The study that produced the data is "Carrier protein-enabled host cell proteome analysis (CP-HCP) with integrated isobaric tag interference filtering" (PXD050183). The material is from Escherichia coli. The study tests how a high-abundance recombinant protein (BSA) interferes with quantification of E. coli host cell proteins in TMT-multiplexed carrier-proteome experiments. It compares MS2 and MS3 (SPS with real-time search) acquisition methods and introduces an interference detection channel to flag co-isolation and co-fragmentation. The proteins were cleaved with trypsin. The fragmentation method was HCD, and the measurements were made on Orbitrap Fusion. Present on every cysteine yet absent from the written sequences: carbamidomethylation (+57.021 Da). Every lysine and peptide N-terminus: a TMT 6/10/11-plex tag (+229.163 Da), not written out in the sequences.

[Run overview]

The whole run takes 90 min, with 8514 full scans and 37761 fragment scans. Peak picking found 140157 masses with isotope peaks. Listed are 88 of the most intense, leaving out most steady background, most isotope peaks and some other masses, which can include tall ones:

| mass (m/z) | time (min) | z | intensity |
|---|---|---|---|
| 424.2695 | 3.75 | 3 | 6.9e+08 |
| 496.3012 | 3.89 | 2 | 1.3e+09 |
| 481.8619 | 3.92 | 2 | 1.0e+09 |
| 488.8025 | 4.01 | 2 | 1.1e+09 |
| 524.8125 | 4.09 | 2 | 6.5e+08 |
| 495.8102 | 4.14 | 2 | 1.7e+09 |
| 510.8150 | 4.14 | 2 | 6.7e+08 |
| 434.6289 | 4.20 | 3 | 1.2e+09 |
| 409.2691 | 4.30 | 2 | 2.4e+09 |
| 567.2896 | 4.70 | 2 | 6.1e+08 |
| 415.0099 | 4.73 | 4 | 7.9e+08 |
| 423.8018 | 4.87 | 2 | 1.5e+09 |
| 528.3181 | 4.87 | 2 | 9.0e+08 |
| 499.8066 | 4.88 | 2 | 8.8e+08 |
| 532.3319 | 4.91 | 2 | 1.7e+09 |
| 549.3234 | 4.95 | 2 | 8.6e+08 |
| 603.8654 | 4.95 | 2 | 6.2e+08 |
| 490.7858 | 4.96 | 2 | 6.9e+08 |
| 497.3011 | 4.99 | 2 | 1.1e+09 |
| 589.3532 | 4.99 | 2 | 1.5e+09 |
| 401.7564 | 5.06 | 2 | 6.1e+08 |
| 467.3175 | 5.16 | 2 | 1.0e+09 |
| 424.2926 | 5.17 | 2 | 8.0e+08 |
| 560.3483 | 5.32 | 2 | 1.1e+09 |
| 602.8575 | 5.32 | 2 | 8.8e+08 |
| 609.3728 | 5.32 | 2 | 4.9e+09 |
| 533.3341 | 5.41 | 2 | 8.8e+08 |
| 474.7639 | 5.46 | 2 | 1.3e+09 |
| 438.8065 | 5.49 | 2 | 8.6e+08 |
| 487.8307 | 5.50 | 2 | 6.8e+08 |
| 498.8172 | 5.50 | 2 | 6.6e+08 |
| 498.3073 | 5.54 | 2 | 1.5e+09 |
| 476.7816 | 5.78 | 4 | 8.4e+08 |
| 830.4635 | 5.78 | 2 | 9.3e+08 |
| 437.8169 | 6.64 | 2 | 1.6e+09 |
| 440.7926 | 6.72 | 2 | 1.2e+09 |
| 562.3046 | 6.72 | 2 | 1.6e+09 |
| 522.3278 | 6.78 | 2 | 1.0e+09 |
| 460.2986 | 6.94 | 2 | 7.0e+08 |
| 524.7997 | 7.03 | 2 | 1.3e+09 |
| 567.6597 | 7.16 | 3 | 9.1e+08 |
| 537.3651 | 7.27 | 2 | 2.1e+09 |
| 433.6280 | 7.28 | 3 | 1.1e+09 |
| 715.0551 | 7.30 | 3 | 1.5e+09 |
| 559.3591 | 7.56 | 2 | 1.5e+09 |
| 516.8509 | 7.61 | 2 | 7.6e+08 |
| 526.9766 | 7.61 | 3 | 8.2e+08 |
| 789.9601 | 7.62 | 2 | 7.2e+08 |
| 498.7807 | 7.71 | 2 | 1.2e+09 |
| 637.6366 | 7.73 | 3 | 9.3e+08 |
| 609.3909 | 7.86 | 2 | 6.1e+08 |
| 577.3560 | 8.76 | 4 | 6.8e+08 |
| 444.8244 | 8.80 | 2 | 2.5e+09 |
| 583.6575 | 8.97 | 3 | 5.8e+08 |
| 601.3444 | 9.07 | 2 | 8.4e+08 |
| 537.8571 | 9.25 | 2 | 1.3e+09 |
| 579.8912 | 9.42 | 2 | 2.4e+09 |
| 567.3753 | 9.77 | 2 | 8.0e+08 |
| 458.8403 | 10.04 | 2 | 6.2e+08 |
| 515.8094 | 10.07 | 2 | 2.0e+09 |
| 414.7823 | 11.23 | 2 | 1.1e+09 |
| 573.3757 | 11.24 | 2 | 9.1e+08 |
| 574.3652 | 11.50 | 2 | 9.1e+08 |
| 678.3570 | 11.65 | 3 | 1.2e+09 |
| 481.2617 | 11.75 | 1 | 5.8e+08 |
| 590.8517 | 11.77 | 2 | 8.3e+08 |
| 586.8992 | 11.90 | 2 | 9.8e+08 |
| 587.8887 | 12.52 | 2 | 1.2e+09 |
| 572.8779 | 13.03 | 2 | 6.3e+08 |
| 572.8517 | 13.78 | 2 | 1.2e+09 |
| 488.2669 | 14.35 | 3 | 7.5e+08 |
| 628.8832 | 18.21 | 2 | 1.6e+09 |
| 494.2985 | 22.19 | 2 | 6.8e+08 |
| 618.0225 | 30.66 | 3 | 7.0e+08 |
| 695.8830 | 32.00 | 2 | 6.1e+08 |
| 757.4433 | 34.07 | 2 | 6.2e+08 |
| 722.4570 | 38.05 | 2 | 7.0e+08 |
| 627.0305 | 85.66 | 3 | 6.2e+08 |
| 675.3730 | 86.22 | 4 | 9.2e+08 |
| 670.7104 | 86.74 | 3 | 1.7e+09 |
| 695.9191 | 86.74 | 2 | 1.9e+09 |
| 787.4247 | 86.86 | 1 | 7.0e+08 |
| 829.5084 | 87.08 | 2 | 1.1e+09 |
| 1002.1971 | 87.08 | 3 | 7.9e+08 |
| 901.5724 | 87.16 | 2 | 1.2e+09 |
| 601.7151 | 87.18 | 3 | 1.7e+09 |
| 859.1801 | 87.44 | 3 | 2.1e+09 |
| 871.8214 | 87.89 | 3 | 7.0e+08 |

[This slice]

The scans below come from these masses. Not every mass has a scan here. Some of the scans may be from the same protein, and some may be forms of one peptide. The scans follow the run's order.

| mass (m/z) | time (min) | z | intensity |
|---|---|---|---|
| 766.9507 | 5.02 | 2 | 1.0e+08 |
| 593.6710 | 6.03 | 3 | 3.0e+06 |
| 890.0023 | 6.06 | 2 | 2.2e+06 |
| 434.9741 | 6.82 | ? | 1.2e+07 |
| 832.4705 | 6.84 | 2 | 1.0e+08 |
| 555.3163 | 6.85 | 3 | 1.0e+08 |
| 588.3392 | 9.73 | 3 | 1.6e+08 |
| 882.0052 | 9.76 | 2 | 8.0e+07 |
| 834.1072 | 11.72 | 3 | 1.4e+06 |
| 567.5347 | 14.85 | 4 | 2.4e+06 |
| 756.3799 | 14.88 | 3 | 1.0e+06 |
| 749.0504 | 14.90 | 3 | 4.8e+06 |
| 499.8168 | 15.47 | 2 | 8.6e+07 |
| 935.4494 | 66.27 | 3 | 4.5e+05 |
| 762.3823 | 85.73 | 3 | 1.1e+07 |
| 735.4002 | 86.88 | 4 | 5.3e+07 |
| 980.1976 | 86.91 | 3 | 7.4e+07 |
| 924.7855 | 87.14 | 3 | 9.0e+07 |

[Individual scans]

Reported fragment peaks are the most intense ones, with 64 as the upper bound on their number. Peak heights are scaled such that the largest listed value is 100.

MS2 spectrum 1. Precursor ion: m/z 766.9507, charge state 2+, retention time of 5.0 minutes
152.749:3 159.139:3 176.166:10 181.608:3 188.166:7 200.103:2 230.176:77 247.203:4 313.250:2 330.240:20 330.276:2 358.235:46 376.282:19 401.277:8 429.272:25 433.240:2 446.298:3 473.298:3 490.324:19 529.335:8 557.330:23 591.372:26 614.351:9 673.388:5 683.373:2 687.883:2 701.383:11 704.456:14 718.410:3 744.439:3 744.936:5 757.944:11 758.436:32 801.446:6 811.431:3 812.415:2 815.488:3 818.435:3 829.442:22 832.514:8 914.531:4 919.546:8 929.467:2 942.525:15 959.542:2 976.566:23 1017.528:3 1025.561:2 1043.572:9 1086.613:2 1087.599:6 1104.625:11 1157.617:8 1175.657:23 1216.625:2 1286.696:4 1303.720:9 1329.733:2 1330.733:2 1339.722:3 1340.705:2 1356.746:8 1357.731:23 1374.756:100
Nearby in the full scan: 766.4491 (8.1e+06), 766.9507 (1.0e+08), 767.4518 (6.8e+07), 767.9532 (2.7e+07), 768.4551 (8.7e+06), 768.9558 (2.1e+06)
Ranked matches:
1) QAQGSQLTNK, near certain
Peak annotations:
376.282,y_1
490.324,y_2
591.372,y_3
704.456,y_4
832.514,y_5
919.546,y_6
976.566,y_7
1104.625,y_8
1175.657,y_9
358.235,b_1
429.272,b_2
557.330,b_3
614.351,b_4
701.383,b_5
829.442,b_6
942.525,b_7
1043.572,b_8
1157.617,b_9
473.298,y_2-NH3
815.488,y_5-NH3
959.542,y_7-NH3
1086.613,y_8-H2O
1087.599,y_8-NH3
683.373,b_5-H2O
811.431,b_6-H2O
812.415,b_6-NH3
1025.561,b_8-H2O
330.240,a_1
401.277,a_2
529.335,a_3
673.388,a_5
801.446,a_6
914.531,a_7
757.944,precursor-H2O 2+
758.436,precursor-NH3 2+
200.103,AQ internal

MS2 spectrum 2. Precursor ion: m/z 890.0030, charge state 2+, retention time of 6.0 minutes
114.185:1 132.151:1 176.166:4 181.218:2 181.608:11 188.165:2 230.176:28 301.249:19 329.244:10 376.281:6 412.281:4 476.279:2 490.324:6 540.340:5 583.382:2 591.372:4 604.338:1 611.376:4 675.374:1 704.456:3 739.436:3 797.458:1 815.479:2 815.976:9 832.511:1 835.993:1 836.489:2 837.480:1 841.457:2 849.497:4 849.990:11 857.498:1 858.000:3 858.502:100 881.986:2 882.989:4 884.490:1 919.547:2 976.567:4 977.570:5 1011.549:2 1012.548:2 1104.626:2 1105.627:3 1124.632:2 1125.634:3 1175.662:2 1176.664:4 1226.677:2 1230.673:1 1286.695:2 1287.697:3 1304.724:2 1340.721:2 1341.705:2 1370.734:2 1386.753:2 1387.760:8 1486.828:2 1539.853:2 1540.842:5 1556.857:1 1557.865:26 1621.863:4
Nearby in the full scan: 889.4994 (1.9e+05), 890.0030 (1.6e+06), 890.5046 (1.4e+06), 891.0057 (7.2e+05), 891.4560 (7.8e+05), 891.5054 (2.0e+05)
Compared with scan 1, the neutral mass is about 246.10 Da heavier. The peaks in common include that scan's y_2, y_3, y_4, y_5, y_6, y_7, y_8 and y_9. Moved by the same mass: scan 1's b_1 to 604.338 (b_3 here), b_2 to 675.374 (b_4 here).
Ranked matches:
1) VM(ox)QAQGSQLTNK, near certain
Peak annotations:
376.281,y_1
490.324,y_2
591.372,y_3
704.456,y_4
832.511,y_5
919.547,y_6
976.567,y_7
1104.626,y_8
1175.662,y_9
329.244,b_1
476.279,b_2
604.338,b_3
675.374,b_4
815.479,y_5-NH3
1286.695,y_10-NH3
412.281,b_2-CH4SO
540.340,b_3-CH4SO
611.376,b_4-CH4SO
739.436,b_5-CH4SO
1011.549,b_8-CH4SO
1124.632,b_9-CH4SO
301.249,a_1
858.000,precursor-CH4SO 2+
1012.548,b_8-CH4SO 13C
1287.697,y_10-NH3 13C

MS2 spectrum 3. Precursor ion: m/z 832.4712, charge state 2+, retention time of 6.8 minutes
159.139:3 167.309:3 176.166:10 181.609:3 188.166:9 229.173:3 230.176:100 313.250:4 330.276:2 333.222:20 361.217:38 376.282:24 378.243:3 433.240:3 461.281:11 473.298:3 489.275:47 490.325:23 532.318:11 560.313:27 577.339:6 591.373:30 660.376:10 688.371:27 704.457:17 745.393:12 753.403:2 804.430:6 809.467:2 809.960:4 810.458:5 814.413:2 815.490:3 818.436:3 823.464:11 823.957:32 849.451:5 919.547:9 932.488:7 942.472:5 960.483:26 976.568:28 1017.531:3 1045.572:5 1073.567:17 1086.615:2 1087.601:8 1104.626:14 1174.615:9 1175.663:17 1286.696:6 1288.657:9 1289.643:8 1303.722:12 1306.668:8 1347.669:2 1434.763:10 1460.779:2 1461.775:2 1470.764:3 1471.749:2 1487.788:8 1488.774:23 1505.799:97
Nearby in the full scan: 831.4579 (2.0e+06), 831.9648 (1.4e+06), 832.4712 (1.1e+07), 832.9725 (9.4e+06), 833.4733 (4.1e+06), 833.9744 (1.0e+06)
Compared with scan 1, this peptide measures about 131.04 Da heavier. Shared peaks include that scan's y_1, y_2, y_3, y_4, y_6, y_7, y_8 and y_9. Moved by the same mass: scan 1's b_1 to 489.275 (b_2 here), b_2 to 560.313 (b_3 here), b_3 to 688.371 (b_4 here), b_4 to 745.393 (b_5 here), b_6 to 960.483 (b_7 here).
Ranked matches:
1) MQAQGSQLTNK, near certain
Peak annotations:
376.282,y_1
490.325,y_2
591.373,y_3
704.457,y_4
919.547,y_6
976.568,y_7
1104.626,y_8
1175.663,y_9
1303.722,y_10
361.217,b_1
489.275,b_2
560.313,b_3
688.371,b_4
745.393,b_5
960.483,b_7
1073.567,b_8
1174.615,b_9
1288.657,b_10
473.298,y_2-NH3
815.490,y_5-NH3
1086.615,y_8-H2O
1087.601,y_8-NH3
1286.696,y_10-NH3
814.413,b_6-H2O
942.472,b_7-H2O
333.222,a_1
461.281,a_2
532.318,a_3
660.376,a_4
932.488,a_7
1045.572,a_8
823.464,precursor-H2O 2+
823.957,precursor-NH3 2+

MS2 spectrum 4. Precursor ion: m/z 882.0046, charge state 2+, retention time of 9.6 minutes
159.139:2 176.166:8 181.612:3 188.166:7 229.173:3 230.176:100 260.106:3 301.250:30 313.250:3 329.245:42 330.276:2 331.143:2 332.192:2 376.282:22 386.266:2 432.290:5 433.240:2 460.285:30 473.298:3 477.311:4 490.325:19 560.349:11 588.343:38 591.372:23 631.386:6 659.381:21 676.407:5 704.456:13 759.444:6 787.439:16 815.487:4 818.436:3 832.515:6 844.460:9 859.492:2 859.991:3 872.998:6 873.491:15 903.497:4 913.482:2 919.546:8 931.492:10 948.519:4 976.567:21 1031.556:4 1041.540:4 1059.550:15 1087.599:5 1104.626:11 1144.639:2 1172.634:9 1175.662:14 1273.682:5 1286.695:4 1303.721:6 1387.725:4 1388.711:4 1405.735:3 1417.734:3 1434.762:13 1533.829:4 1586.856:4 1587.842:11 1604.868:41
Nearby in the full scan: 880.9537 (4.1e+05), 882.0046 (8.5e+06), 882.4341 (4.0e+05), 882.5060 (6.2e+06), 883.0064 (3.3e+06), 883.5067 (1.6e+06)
Compared with scan 2, the neutral mass is about 16.00 Da lighter. Shared peaks include scan 2's y_2, y_3, y_4, y_5, y_6, y_7, y_8 and y_9. Moved by the same mass: scan 2's b_2 to 460.285, b_3 to 588.343, b_4 to 659.381.
Ranked matches:
1) VMQAQGSQLTNK, near certain
Peak annotations:
376.282,y_1
490.325,y_2
591.372,y_3
704.456,y_4
832.515,y_5
919.546,y_6
976.567,y_7
1104.626,y_8
1175.662,y_9
1303.721,y_10
1434.762,y_11
329.245,b_1
460.285,b_2
588.343,b_3
659.381,b_4
787.439,b_5
844.460,b_6
931.492,b_7
1059.550,b_8
1172.634,b_9
1273.682,b_10
1387.725,b_11
473.298,y_2-NH3
815.487,y_5-NH3
1087.599,y_8-NH3
1286.695,y_10-NH3
1417.734,y_11-NH3
913.482,b_7-H2O
1041.540,b_8-H2O
301.250,a_1
432.290,a_2
560.349,a_3
631.386,a_4
759.444,a_5
903.497,a_7
1031.556,a_8
1144.639,a_9
872.998,precursor-H2O 2+
873.491,precursor-NH3 2+
260.106,MQ internal
331.143,MQA internal

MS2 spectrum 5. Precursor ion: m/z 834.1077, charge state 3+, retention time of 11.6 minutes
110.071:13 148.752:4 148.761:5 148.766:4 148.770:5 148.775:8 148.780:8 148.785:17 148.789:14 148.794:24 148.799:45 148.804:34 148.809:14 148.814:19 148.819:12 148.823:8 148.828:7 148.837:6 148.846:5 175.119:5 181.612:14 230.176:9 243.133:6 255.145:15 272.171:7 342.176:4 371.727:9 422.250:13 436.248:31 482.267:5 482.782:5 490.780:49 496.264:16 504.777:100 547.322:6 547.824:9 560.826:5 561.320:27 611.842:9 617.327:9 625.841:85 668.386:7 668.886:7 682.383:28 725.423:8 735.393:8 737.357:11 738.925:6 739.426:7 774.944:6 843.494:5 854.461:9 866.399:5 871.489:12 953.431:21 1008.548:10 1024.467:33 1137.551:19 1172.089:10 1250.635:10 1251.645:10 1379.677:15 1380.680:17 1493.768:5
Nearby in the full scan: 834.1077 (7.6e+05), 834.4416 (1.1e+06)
Ranked matches:
1) VRQEEHIELIASENYTSPR, near certain
Peak annotations:
175.119,y_1
272.171,y_2
737.357,y_6
866.399,y_7
953.431,y_8
1024.467,y_9
1137.551,y_10
1250.635,y_11
1379.677,y_12
371.727,b_4 2+
871.489,b_5
436.248,b_5 2+
1008.548,b_6
504.777,b_6 2+
561.320,b_7 2+
625.841,b_8 2+
682.383,b_9 2+
738.925,b_10 2+
255.145,y_2-NH3
342.176,y_3-NH3
725.423,b_4-NH3
854.461,b_5-NH3
496.264,b_6-NH3 2+
617.327,b_8-NH3 2+
843.494,a_5
243.133,IE internal
110.071,immonium H
739.426,b_10 2+ 13C
1251.645,y_11 13C
1380.680,y_12 13C

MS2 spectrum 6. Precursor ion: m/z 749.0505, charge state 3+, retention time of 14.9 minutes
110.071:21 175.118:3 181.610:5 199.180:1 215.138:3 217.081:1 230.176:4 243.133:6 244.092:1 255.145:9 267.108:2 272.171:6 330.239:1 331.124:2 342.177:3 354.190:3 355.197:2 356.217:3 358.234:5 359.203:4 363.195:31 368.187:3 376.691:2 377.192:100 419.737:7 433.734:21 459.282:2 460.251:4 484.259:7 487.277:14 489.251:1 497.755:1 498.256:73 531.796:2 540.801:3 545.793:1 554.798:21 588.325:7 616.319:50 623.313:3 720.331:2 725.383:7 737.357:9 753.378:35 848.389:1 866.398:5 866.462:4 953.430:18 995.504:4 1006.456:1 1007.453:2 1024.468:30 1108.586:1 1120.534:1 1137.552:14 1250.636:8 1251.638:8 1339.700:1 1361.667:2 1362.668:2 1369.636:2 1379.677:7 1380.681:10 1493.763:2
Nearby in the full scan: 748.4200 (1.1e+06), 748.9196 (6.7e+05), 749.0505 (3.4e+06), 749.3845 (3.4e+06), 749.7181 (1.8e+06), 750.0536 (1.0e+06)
Against scan 5, this peptide measures about 255.17 Da lighter. Recurring here: scan 5's y_2, y_6, y_7, y_8, y_9, y_10, y_11 and y_12. Shifted by that mass, divided by the ion's charge: scan 5's b_5 to 616.319 (b_3 here), b_6 to 753.378 (b_4 here), b_6 2+ to 377.192 (b_4 2+ here), b_7 2+ to 433.734 (b_5 2+ here), b_8 2+ to 498.256 (b_6 2+ here).
Ranked matches:
1) QEEHIELIASENYTSPR, near certain
Peak annotations:
175.118,y_1
272.171,y_2
359.203,y_3
460.251,y_4
623.313,y_5
737.357,y_6
866.398,y_7
953.430,y_8
1024.468,y_9
1137.552,y_10
1250.636,y_11
1379.677,y_12
487.277,b_2
616.319,b_3
753.378,b_4
377.192,b_4 2+
866.462,b_5
433.734,b_5 2+
995.504,b_6
498.256,b_6 2+
1108.586,b_7
554.798,b_7 2+
255.145,y_2-NH3
342.177,y_3-NH3
720.331,y_6-NH3
848.389,y_7-H2O
1006.456,y_9-H2O
1007.453,y_9-NH3
1120.534,y_10-NH3
1361.667,y_12-H2O
368.187,b_4-H2O 2+
489.251,b_6-H2O 2+
545.793,b_7-H2O 2+
588.325,a_3
215.138,IE-CO internal
217.081,SE internal
243.133,IE internal
244.092,EN internal
267.108,EH internal
331.124,SEN internal
356.217,IEL internal
110.071,immonium H
1251.638,y_11 13C
1362.668,y_12-H2O 13C
1380.681,y_12 13C

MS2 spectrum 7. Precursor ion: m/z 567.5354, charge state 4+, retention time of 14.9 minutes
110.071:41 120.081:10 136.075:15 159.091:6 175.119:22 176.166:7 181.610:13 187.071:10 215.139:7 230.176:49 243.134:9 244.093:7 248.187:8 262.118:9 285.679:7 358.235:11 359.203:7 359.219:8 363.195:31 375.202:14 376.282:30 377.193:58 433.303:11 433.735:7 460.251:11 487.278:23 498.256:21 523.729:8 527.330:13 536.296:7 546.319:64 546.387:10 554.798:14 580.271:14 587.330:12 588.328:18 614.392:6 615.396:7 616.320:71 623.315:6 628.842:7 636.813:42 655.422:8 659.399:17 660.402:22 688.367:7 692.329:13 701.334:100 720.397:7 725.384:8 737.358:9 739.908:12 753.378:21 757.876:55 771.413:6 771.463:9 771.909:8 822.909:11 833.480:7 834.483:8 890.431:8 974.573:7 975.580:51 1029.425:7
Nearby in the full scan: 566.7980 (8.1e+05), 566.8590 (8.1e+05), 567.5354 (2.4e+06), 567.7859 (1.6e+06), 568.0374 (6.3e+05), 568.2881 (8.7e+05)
Relative to scan 6, the neutral mass is about 21.98 Da heavier. The peaks in common include that scan's b_5 2+, b_6 2+, b_7 2+, y_1, y_3, y_4, y_5 and y_6.
Ranked matches:
1) QEEHIELIASENYTSPR plus a sodium ion in place of a proton (+21.982 Da), site not determined, very likely
Peak annotations:
175.119,y_1
359.203,y_3
460.251,y_4
623.315,y_5
737.358,y_6
523.729,y_9 2+
580.271,y_10 2+
636.813,y_11 2+
701.334,y_12 2+
757.876,y_13 2+
358.235,b_1
487.278,b_2
616.320,b_3
753.378,b_4
377.193,b_4 2+
433.735,b_5 2+
498.256,b_6 2+
554.798,b_7 2+
822.909,b_12 2+
1029.425,y_9-NH3
692.329,y_12-H2O 2+
588.328,a_3
215.139,IE-CO internal
243.134,IE internal
110.071,immonium H
136.075,immonium Y

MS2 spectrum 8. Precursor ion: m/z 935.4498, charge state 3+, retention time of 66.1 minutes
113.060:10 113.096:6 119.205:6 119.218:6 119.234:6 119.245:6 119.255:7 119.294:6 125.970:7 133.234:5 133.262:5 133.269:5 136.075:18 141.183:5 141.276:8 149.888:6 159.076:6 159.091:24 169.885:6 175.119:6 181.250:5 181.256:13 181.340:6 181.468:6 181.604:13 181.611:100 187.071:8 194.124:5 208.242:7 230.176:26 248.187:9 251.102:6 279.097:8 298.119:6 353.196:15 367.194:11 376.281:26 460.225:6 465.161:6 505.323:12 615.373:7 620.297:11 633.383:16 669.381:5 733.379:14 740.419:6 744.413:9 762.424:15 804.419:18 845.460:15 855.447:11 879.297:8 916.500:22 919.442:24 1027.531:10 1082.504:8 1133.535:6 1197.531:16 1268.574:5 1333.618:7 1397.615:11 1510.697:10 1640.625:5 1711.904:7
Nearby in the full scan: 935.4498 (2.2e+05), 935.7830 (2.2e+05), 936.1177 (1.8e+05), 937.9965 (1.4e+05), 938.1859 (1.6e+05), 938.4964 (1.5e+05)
Ranked matches:
1) EM(ox)NIADYDAELWQAM(ox)EQEK, very likely
Peak annotations:
376.281,y_1
505.323,y_2
633.383,y_3
762.424,y_4
620.297,b_3
733.379,b_4
804.419,b_5
919.442,b_6
1082.504,b_7
1197.531,b_8
1268.574,b_9
1397.615,b_10
1510.697,b_11
615.373,y_3-H2O
744.413,y_4-H2O
845.460,y_5-CH4SO
916.500,y_6-CH4SO
669.381,b_4-CH4SO
740.419,b_5-CH4SO
855.447,b_6-CH4SO
1133.535,b_8-CH4SO
1333.618,b_10-CH4SO
465.161,ADYD internal
136.075,immonium Y
159.091,immonium W

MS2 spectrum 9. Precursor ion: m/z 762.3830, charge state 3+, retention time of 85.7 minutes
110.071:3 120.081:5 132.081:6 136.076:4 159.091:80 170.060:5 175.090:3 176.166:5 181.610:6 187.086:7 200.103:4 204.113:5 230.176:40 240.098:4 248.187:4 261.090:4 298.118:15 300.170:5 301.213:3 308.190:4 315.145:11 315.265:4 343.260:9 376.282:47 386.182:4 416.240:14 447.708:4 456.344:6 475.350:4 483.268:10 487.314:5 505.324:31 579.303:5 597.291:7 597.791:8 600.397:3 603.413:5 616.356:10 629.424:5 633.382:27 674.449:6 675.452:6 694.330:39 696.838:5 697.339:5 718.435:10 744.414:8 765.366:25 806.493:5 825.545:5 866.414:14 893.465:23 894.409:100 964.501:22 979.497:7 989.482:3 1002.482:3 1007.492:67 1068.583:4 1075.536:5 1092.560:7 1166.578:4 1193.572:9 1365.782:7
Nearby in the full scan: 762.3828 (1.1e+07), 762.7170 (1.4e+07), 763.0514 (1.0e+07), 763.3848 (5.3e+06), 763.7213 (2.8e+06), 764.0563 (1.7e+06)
Relative to scan 8, the neutral mass is about 519.20 Da lighter. Recurring here: that scan's y_1, y_2 and y_3.
Ranked matches:
1) ADYDAELWQAMEQEK, near certain
Peak annotations:
376.282,y_1
505.324,y_2
633.382,y_3
893.465,y_5
964.501,y_6
1092.560,y_7
301.213,b_1
416.240,b_2
579.303,b_3
694.330,b_4
765.366,b_5
894.409,b_6
1007.492,b_7
1193.572,b_8
487.314,y_2-H2O
616.356,y_3-NH3
308.190,y_3-H2O 2+
744.414,y_4-H2O
1075.536,y_7-NH3
989.482,b_7-H2O
866.414,a_6
979.497,a_7
200.103,QA internal
261.090,ME internal
300.170,LW internal
315.145,WQ internal
386.182,WQA internal
136.076,immonium Y
159.091,immonium W

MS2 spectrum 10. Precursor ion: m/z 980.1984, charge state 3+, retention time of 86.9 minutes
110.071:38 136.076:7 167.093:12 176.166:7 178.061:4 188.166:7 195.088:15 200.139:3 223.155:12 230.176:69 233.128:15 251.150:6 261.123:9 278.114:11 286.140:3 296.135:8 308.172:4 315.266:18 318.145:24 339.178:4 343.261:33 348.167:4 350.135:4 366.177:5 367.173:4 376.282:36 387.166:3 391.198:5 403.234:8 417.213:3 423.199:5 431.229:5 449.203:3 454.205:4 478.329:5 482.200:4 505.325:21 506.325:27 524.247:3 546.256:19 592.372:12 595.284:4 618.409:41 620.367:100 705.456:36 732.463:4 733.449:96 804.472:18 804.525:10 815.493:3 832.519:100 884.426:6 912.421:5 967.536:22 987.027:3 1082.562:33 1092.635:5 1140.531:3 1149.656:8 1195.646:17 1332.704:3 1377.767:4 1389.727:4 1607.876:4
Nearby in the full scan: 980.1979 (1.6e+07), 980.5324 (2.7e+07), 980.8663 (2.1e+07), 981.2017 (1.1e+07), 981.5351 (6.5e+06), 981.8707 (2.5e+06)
Ranked matches:
1) LYNIVPYGIDATGHIDYADLEK, near certain
Peak annotations:
376.282,y_1
505.325,y_2
618.409,y_3
804.472,y_5
967.536,y_6
1082.562,y_7
1195.646,y_8
1332.704,y_9
1389.727,y_10
343.261,b_1
506.325,b_2
620.367,b_3
733.449,b_4
832.519,b_5
1092.635,b_7
1149.656,b_8
1377.767,b_10
815.493,b_5-NH3
315.266,a_1
478.329,a_2
592.372,a_3
705.456,a_4
804.525,a_5
167.093,GH-CO internal
195.088,GH internal
223.155,HI-CO internal
233.128,PY-CO internal
251.150,HI internal
261.123,PY internal
278.114,YN internal
286.140,GID internal
296.135,TGH internal
308.172,GHI internal
318.145,PYG internal
350.135,DYA internal
366.177,HID internal
367.173,ATGH internal
391.198,YNI internal
417.213,VPYG internal
423.199,GHID internal
431.229,PYGI internal
449.203,YGID internal
546.256,PYGID internal
110.071,immonium H
136.076,immonium Y

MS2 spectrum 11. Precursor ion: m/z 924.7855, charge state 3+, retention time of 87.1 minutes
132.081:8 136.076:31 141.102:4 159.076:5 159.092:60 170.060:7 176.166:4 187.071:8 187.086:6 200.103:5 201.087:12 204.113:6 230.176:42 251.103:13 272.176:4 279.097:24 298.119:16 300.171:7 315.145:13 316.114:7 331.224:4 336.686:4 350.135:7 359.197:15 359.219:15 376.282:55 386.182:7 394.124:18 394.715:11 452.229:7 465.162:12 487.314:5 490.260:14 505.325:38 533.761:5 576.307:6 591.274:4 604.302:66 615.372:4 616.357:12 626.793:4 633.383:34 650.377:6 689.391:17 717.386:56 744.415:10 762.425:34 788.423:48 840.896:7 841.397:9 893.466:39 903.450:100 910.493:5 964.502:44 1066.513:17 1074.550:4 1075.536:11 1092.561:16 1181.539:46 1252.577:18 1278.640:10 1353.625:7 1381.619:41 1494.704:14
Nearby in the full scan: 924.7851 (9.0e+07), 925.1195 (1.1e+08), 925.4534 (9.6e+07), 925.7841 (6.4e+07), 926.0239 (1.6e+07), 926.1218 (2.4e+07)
Compared with scan 8, this peptide measures about 31.99 Da lighter. Shared peaks include that scan's y_1, y_2, y_3 and y_4.
Ranked matches:
1) EMNIADYDAELWQAMEQEK, near certain
Peak annotations:
376.282,y_1
505.325,y_2
633.383,y_3
762.425,y_4
893.466,y_5
964.502,y_6
1092.561,y_7
1278.640,y_8
359.219,b_1
490.260,b_2
604.302,b_3
717.386,b_4
788.423,b_5
903.450,b_6
1066.513,b_7
1181.539,b_8
1252.577,b_9
1381.619,b_10
1494.704,b_11
487.314,y_2-H2O
615.372,y_3-H2O
616.357,y_3-NH3
744.415,y_4-H2O
1074.550,y_7-H2O
1075.536,y_7-NH3
331.224,a_1
576.307,a_3
689.391,a_4
1353.625,a_10
159.076,AD-CO internal
187.071,AD internal
200.103,QA internal
201.087,AE internal
251.103,DY-CO internal
272.176,LW-CO internal
279.097,DY internal
300.171,LW internal
315.145,WQ internal
316.114,DAE internal
350.135,ADY internal
386.182,WQA internal
394.124,DYD internal
465.162,ADYD internal
136.076,immonium Y
159.092,immonium W

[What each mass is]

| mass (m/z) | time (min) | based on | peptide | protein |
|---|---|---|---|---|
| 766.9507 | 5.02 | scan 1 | QAQGSQLTNK | glyA |
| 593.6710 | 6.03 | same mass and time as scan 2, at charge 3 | VM(ox)QAQGSQLTNK | glyA |
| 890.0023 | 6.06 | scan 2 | VM(ox)QAQGSQLTNK | glyA |
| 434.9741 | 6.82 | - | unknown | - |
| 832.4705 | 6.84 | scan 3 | MQAQGSQLTNK | glyA |
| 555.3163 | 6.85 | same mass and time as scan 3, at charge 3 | MQAQGSQLTNK | glyA |
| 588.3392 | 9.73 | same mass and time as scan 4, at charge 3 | VMQAQGSQLTNK | glyA |
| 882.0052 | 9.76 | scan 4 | VMQAQGSQLTNK | glyA |
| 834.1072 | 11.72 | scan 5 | VRQEEHIELIASENYTSPR | glyA |
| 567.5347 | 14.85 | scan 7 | QEEHIELIASENYTSPR with a sodium ion in place of a proton (+21.982 Da); the site is not settled | glyA |
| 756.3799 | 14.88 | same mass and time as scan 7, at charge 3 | QEEHIELIASENYTSPR and a sodium ion in place of a proton (+21.982 Da), position not fixed by the fragments | glyA |
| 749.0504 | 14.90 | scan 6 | QEEHIELIASENYTSPR | glyA |
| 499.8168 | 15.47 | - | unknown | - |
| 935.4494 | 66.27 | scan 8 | EM(ox)NIADYDAELWQAM(ox)EQEK | glyA |
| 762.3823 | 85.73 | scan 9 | ADYDAELWQAMEQEK | glyA |
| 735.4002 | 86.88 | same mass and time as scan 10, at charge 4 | LYNIVPYGIDATGHIDYADLEK | glyA |
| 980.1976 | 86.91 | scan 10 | LYNIVPYGIDATGHIDYADLEK | glyA |
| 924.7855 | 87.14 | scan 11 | EMNIADYDAELWQAMEQEK | glyA |

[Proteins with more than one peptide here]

- Scans 1, 2, 3, 4, 5, 6, 7, 8, 9, 10 and 11: 8 peptides of Serine hydroxymethyltransferase (glyA, Q8XA55). These scans cover residues 5-54 and 139-160 of its 417 residues.